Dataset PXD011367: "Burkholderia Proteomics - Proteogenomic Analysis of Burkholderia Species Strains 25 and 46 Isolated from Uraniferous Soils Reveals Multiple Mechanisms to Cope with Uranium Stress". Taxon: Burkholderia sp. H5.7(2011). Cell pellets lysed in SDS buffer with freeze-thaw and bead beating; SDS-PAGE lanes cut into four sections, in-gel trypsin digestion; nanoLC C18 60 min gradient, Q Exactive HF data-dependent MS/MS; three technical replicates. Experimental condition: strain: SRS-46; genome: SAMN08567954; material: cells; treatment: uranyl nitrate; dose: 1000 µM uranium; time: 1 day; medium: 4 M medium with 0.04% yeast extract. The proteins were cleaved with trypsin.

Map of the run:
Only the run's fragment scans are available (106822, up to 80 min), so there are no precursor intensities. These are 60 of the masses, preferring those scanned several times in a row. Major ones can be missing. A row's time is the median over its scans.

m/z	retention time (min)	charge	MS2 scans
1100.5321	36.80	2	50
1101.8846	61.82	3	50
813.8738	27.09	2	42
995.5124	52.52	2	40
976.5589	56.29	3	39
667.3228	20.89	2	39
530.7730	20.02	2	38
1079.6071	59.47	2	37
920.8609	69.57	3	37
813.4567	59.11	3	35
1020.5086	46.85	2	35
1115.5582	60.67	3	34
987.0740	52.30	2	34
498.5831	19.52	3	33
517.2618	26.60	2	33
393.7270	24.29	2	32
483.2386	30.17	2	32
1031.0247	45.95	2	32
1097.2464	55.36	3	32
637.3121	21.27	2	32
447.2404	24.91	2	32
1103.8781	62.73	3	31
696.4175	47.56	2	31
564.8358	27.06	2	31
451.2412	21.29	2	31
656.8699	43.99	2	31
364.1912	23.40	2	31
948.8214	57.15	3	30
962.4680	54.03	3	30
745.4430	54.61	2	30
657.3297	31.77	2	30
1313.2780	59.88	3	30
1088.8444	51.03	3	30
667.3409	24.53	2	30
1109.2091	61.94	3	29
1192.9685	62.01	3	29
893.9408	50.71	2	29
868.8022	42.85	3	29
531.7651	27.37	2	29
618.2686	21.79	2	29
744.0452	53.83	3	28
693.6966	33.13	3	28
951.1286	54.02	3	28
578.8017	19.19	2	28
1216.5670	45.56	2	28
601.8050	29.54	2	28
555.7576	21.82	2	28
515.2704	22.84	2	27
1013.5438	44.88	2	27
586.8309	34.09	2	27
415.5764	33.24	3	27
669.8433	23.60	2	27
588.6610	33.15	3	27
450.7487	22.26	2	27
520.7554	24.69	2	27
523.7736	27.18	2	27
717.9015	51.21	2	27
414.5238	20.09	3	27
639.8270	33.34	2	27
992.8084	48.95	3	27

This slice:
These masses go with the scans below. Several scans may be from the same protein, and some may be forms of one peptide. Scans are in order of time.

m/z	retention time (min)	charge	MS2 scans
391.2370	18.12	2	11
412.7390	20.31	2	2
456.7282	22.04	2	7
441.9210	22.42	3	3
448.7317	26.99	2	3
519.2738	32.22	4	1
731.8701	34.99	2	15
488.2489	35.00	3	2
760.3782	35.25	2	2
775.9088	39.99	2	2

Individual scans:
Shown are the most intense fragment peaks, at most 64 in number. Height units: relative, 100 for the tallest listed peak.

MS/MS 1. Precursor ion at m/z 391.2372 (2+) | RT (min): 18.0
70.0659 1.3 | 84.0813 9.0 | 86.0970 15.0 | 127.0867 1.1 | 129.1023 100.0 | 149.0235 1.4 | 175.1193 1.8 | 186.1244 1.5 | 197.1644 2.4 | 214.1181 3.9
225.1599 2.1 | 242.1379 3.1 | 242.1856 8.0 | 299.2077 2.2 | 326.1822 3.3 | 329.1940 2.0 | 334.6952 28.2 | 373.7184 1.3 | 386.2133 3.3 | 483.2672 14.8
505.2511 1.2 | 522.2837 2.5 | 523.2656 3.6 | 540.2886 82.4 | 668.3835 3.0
First choice: IKGPGPGR (0.99)
Peak assignments:
immonium P 70.0659
immonium K-NH3 84.0813
immonium L/I 86.0970
y1 175.1193
int. KG 186.1244
b2-NH3 225.1599
y5++ 242.1379
b2 242.1856
b3 299.2077
y7-NH3++ 326.1822
y3 329.1940
y7++ 334.6952
y4 386.2133
y5 483.2672
y6-NH3 523.2656
y6 540.2886
y7 668.3835

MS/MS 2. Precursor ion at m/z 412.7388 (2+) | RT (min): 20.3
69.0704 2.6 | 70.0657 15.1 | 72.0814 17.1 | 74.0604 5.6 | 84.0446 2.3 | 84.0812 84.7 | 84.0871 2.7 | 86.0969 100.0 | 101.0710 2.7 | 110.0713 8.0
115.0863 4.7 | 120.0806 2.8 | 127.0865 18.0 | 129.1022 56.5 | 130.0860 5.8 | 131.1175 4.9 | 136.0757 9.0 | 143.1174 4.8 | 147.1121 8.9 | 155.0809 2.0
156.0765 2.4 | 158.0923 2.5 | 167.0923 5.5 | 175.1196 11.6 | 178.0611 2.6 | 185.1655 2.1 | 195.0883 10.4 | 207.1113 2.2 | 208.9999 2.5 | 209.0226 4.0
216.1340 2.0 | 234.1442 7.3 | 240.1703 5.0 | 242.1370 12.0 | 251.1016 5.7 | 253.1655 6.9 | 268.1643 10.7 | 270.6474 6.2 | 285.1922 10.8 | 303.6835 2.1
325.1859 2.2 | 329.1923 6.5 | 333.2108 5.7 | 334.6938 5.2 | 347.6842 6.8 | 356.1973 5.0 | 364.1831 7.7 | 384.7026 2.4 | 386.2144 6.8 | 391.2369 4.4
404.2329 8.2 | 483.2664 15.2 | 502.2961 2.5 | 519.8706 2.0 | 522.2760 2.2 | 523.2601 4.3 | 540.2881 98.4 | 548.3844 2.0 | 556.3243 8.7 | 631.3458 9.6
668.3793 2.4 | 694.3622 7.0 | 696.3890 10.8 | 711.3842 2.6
Relative to scan 1, the neutral mass is about 43.00 Da heavier. Shared peaks include that scan's y1, y3, y4, y5, y5++ and y6. Shifted by that mass, divided by the ion's charge: that scan's b2 to 285.1922, y7 to 711.3842, y7++ to 356.1973.
First choice: IK[Carbamyl]GPGPGR (0.90)
Peak assignments:
immonium P 70.0657
immonium L/I 86.0969
int. GP-CO 127.0865
int. GP 155.0809
y1-NH3 158.0923
y1 175.1196
y5++ 242.1370
b2-NH3 268.1643
y6++ 270.6474
b2 285.1922
b3-NH3 325.1859
y3 329.1923
y7-NH3++ 347.6842
y7++ 356.1973
y4 386.2144
y5 483.2664
y6-NH3 523.2601
y6 540.2881
y7-NH3 694.3622
y7 711.3842

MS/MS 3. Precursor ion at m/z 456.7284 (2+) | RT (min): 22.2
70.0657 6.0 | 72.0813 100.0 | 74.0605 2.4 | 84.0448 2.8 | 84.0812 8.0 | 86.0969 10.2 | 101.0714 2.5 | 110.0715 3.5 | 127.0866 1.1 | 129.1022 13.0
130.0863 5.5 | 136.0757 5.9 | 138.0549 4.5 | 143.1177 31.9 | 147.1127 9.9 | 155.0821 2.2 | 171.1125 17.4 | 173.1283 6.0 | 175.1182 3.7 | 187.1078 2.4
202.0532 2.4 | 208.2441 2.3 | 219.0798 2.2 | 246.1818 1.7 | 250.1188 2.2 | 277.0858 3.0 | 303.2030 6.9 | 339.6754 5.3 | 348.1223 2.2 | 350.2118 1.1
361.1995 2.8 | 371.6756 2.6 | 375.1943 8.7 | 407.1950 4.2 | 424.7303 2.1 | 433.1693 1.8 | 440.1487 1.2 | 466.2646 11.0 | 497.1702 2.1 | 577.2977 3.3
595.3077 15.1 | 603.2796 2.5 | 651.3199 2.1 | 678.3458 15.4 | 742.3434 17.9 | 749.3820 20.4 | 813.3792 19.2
First choice: VAM[Oxidation]EYGVK (0.99)
Peak assignments:
immonium V 72.0813
immonium E-H2O 84.0448
immonium K-NH3 84.0812
y1-H2O 129.1022
y1-NH3 130.0863
immonium Y 136.0757
a2 143.1177
y1 147.1127
b2 171.1125
int. AM[Oxidation] 219.0798
y2 246.1818
int. M[Oxidation]E 277.0858
y3 303.2030
y6-CH4SO++ 339.6754
int. AM[Oxidation]E 348.1223
y6++ 371.6756
y7-CH4SO++ 375.1943
y7++ 407.1950
p-CH4SO++ 424.7303
int. M[Oxidation]EY 440.1487
y4 466.2646
int. M[Oxidation]EYG 497.1702
y5-H2O 577.2977
y5 595.3077
b6-CH4SO 603.2796
y6-CH4SO 678.3458
y6 742.3434
y7-CH4SO 749.3820
y7 813.3792

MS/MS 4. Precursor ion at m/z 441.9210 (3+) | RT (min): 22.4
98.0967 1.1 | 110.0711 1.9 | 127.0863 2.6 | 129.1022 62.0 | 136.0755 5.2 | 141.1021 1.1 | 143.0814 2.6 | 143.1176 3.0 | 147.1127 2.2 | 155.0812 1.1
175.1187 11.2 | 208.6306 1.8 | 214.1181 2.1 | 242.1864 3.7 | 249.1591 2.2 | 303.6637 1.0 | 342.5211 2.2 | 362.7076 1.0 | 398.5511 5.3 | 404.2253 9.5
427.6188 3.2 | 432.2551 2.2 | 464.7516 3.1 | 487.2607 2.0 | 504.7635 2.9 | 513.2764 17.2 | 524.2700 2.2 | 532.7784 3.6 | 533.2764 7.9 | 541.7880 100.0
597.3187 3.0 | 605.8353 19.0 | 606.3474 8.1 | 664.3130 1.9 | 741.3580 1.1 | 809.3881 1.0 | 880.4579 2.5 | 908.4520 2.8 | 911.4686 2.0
Compared with scan 1, the neutral mass is about 542.28 Da heavier. Recurring here: scan 1's b2 and y1. Moved by the same mass, divided by the ion's charge: scan 1's y5++ to 513.2764 (y10++ here), y7++ to 605.8353 (y12++ here).
First choice: IKGPGPGRESAVR (0.99)
Peak assignments:
int. GP-CO 127.0863
b3-H2O++ 141.1021
int. GP 155.0812
y1 175.1187
b2 242.1864
y10+++ 342.5211
y12+++ 404.2253
y4 432.2551
y9++ 464.7516
y10-NH3++ 504.7635
y10++ 513.2764
y11-H2O++ 532.7784
y11-NH3++ 533.2764
y11++ 541.7880
y12-NH3++ 597.3187
y12++ 605.8353
y9-NH3 911.4686

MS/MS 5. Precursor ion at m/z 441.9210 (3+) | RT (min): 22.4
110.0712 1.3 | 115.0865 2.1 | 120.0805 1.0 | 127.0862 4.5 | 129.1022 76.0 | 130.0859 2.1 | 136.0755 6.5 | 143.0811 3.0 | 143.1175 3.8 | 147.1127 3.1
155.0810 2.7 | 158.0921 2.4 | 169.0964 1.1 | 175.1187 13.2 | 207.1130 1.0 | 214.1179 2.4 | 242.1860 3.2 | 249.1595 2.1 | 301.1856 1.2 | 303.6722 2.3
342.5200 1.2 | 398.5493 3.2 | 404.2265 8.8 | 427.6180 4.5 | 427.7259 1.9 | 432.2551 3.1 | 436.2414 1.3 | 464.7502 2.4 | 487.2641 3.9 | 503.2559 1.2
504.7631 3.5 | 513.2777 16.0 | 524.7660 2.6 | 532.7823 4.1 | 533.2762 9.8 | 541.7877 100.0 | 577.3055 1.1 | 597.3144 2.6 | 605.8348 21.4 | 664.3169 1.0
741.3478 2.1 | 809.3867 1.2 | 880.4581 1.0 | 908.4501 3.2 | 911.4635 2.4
The same precursor as scan 4 and at about the same time. The peaks in common include scan 4's y1, y4, y9++, y10++, y10+++, y11++, y12++ and y12+++.
First choice: IKGPGPGRESAVR (0.99)
Peak assignments:
int. GP-CO 127.0862
int. GP 155.0810
y1-NH3 158.0921
y1 175.1187
b2 242.1860
y10+++ 342.5200
y12+++ 404.2265
y8-NH3++ 427.7259
y4 432.2551
y8++ 436.2414
y9++ 464.7502
y10-NH3++ 504.7631
y10++ 513.2777
y11-H2O++ 532.7823
y11-NH3++ 533.2762
y11++ 541.7877
y12++ 605.8348
y9-NH3 911.4635

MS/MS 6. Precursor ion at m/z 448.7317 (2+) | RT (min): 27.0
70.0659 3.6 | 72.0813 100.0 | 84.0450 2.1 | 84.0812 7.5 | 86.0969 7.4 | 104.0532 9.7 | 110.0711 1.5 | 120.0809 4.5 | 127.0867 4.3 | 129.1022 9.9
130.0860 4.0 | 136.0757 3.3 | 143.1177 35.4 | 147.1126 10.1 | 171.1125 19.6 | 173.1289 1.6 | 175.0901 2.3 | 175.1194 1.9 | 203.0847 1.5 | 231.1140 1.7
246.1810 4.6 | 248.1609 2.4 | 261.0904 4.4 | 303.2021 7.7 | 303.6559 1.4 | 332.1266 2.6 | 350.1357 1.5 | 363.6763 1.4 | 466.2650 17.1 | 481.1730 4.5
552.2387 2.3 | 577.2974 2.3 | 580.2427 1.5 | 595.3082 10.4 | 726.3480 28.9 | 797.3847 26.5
Relative to scan 3, this peptide measures about 15.99 Da lighter. Shared peaks include scan 3's b2, y1, y2, y3, y4 and y5. Moved by the same mass, divided by the ion's charge: that scan's y6 to 726.3480, y6++ to 363.6763, y7 to 797.3847.
First choice: VAMEYGVK (0.99)
Peak assignments:
immonium V 72.0813
immonium E-H2O 84.0450
immonium K-NH3 84.0812
immonium M 104.0532
y1-H2O 129.1022
y1-NH3 130.0860
immonium Y 136.0757
a2 143.1177
y1 147.1126
b2 171.1125
int. AM-CO 175.0901
int. AM 203.0847
y2 246.1810
int. ME 261.0904
y3 303.2021
int. AME 332.1266
int. EYG 350.1357
y6++ 363.6763
y4 466.2650
int. MEYG 481.1730
y5-H2O 577.2974
y5 595.3082
y6 726.3480
y7 797.3847

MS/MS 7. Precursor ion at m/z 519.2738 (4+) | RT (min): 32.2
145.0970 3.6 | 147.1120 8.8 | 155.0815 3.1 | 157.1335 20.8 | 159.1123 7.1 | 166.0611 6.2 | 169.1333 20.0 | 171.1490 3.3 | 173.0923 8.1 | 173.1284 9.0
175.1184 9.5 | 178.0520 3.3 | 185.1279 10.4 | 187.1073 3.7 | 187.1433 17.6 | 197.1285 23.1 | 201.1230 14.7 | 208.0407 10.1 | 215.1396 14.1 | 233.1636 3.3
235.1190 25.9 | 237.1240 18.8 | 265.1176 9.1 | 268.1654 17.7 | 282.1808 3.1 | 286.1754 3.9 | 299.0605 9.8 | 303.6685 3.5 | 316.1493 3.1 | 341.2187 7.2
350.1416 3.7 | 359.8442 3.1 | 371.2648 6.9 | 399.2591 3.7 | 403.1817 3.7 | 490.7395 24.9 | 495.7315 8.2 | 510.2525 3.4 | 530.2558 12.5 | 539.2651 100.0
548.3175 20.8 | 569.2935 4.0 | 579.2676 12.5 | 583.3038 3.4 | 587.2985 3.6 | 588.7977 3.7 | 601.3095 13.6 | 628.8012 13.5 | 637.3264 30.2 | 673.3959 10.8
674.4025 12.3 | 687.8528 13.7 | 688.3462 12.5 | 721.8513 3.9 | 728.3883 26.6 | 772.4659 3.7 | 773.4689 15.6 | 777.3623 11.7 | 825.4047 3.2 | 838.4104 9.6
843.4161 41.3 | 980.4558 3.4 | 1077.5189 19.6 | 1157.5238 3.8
First choice: ITAISDVTPIPHN[Deamidated]GC[Carbamidomethyl]RPPK (0.85)
Peak assignments:
y1 147.1120
a2 187.1433
b2-H2O 197.1285
b2 215.1396
b3-H2O 268.1654
b3 286.1754
int. ISD 316.1493
y3 341.2187
a4 371.2648
b4 399.2591
int. SDVT 403.1817
b6-H2O 583.3038
y10++ 588.7977
b6 601.3095
y11++ 637.3264
y12++ 687.8528
y13-H2O++ 728.3883
y15++ 838.4104

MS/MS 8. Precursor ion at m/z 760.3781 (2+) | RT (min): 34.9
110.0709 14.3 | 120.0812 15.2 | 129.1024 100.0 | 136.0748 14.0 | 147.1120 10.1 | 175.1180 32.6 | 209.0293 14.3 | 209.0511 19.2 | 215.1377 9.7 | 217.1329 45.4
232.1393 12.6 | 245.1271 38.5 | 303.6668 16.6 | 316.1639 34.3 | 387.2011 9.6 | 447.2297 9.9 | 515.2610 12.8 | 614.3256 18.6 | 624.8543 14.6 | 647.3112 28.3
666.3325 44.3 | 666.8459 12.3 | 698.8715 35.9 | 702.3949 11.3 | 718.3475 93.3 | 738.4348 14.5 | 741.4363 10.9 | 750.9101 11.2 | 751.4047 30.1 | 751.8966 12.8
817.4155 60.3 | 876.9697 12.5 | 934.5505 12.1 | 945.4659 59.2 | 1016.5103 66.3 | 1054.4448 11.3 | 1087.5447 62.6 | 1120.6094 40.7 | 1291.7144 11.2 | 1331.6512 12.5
First choice: STPFAAQVAAE[Carbamidomethyl]SAGR (0.35)
Peak assignments:
immonium F 120.0812
y1 175.1180
int. PF-CO 217.1329
y2 232.1393
int. PF 245.1271
int. PFA 316.1639
int. PFAA 387.2011
int. PFAAQ 515.2610
int. PFAAQV 614.3256
y6 647.3112
y13++ 666.3325
y7 718.3475
y8 817.4155
y9 945.4659
y10 1016.5103
y11 1087.5447
y13 1331.6512

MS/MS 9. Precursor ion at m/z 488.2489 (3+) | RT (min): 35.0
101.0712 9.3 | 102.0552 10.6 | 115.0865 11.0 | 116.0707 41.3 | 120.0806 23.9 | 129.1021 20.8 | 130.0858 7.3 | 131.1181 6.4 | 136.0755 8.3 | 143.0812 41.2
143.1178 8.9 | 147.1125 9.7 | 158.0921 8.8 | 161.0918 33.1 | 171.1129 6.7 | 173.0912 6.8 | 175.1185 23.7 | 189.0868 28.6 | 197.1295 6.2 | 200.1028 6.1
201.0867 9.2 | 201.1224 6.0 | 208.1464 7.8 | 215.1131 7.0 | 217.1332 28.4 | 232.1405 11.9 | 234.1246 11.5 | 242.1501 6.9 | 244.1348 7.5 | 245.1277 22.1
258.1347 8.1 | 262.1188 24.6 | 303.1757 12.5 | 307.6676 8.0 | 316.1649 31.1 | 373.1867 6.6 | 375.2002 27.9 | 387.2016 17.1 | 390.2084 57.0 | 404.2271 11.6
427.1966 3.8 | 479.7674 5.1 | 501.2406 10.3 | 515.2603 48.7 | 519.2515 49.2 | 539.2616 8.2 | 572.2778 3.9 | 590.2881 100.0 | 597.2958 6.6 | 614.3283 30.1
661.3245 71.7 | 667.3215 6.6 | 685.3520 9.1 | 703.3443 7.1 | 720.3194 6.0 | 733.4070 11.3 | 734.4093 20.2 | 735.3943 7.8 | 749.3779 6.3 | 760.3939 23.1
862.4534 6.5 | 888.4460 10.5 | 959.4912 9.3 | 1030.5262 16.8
First choice: STPFAAQVAAESAGR (0.99)
Peak assignments:
immonium Q 101.0712
immonium E 102.0552
int. AA-CO 115.0865
immonium F 120.0806
int. AA 143.0812
int. VA-CO 143.1178
y1-NH3 158.0921
a2 161.0918
int. VA 171.1129
int. AE-CO 173.0912
y1 175.1185
b2 189.0868
int. AQ 200.1028
int. AE 201.0867
y2-NH3 215.1131
int. PF-CO 217.1332
y2 232.1405
int. VAA 242.1501
int. PF 245.1277
y3 303.1757
int. PFA 316.1649
y4-NH3 373.1867
int. PFAA 387.2016
y4 390.2084
y5-H2O 501.2406
int. PFAAQ 515.2603
y5 519.2515
y6-H2O 572.2778
y6 590.2881
int. PFAAQV 614.3283
y7 661.3245
b7 703.3443
y8 760.3939
y9 888.4460
y10 959.4912
y11 1030.5262

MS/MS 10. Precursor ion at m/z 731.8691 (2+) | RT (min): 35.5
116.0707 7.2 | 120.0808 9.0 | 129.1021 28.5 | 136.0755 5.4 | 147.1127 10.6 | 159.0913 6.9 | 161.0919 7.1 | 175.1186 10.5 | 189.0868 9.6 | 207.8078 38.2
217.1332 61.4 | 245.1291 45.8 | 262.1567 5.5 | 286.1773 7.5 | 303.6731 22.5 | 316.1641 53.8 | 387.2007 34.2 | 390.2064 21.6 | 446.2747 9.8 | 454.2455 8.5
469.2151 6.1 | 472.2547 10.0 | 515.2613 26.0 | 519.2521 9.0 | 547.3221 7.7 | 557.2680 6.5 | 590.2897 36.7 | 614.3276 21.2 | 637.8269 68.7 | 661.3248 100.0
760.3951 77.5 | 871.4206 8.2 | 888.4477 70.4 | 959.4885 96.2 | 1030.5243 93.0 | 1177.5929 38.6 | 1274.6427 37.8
The same neutral mass as scan 9, at another charge. Shared peaks include scan 9's y4, y5, y6, y7, y8, y9, y10 and y11.
First choice: STPFAAQVAAESAGR (0.99)
Peak assignments:
immonium F 120.0808
a2 161.0919
y1 175.1186
b2 189.0868
int. PF-CO 217.1332
int. PF 245.1291
int. PFA 316.1641
int. PFAA 387.2007
y4 390.2064
int. PFAAQ 515.2613
y5 519.2521
b6-H2O 557.2680
y6 590.2897
int. PFAAQV 614.3276
y13++ 637.8269
y7 661.3248
y8 760.3951
y9-NH3 871.4206
y9 888.4477
y10 959.4885
y11 1030.5243
y12 1177.5929
y13 1274.6427

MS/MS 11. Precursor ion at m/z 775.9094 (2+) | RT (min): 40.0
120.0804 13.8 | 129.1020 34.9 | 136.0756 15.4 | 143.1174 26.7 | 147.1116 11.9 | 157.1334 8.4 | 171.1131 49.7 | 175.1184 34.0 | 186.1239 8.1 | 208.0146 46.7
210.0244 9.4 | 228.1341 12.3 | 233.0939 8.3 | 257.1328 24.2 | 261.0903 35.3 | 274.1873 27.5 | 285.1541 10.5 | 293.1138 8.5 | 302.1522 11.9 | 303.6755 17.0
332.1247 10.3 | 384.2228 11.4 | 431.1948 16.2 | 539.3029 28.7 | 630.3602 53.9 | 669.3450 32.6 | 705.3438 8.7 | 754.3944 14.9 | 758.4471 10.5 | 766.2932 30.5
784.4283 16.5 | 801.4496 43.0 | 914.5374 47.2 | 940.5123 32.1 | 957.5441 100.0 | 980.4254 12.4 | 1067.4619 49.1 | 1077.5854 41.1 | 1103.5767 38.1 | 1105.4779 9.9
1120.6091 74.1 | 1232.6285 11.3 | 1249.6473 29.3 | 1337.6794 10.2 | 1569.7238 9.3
Against scan 6, the neutral mass is about 654.36 Da heavier. The peaks in common include that scan's b2. Shifted by that mass: scan 6's y1 to 801.4496 (y6 here), y3 to 957.5441 (y8 here), y4 to 1120.6091 (y9 here), y5 to 1249.6473 (y10 here).
First choice: VAMEYGVK[Carbamyl]NLEVR (0.90)
Peak assignments:
immonium Y 136.0756
a2 143.1174
b2 171.1131
y1 175.1184
int. NL 228.1341
int. ME-CO 233.0939
int. ME 261.0903
y2 274.1873
int. EY 293.1138
b3 302.1522
int. AME 332.1247
b4 431.1948
y5 630.3602
y6-NH3 784.4283
y6 801.4496
y8-NH3 940.5123
y8 957.5441
y9-NH3 1103.5767
y9 1120.6091
y10-NH3 1232.6285
y10 1249.6473

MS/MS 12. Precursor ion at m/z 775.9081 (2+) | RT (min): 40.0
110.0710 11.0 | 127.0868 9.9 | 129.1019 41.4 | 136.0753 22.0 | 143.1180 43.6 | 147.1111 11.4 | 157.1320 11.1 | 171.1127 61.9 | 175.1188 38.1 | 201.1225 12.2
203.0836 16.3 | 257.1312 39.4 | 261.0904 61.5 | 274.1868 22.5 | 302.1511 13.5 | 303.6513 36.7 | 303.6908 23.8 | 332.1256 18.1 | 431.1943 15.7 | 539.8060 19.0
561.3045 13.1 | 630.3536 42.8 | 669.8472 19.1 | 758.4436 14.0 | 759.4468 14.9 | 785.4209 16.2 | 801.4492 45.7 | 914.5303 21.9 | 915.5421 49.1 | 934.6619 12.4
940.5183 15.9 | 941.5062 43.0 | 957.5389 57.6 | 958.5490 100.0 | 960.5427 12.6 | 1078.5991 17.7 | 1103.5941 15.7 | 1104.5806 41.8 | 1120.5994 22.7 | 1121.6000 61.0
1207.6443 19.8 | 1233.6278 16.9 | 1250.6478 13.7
The same precursor as scan 11 and at about the same time. Recurring here: scan 11's b3, b4, y1, y2, y5, y6, y8 and y9.
First choice: VAMEYGVK[Carbamyl]NLEVR (0.90)
Peak assignments:
immonium Y 136.0753
a2 143.1180
b2 171.1127
y1 175.1188
y2 274.1868
b3 302.1511
int. AME 332.1256
b4 431.1943
y5 630.3536
y6 801.4492
y8-NH3 940.5183
y8 957.5389
y9-NH3 1103.5941
y9 1120.5994

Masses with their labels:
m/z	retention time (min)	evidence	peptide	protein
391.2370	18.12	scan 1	IKGPGPGR	rpsK
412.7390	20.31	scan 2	IK[Carbamyl]GPGPGR	rpsK
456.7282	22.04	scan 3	VAM[Oxidation]EYGVK	rpsK
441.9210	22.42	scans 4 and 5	IKGPGPGRESAVR	rpsK
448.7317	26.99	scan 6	VAMEYGVK	rpsK
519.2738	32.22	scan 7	ITAISDVTPIPHN[Deamidated]GC[Carbamidomethyl]RPPK	rpsK
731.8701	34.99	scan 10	STPFAAQVAAESAGR	rpsK
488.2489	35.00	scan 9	STPFAAQVAAESAGR	rpsK
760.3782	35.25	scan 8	STPFAAQVAAE[Carbamidomethyl]SAGR (only a guess)	rpsK, if the peptide is right
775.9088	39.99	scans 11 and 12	VAMEYGVK[Carbamyl]NLEVR	rpsK

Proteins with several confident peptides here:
- Scans 1, 2, 3, 4, 5, 6, 7, 9, 10, 11 and 12: 6 peptides of Small ribosomal subunit protein uS11 (rpsK, A0A081V0W2, Burkholderia cepacia). These scans cover residues 62-102 and 111-129 of its 133 residues. Scan 8 may belong here too.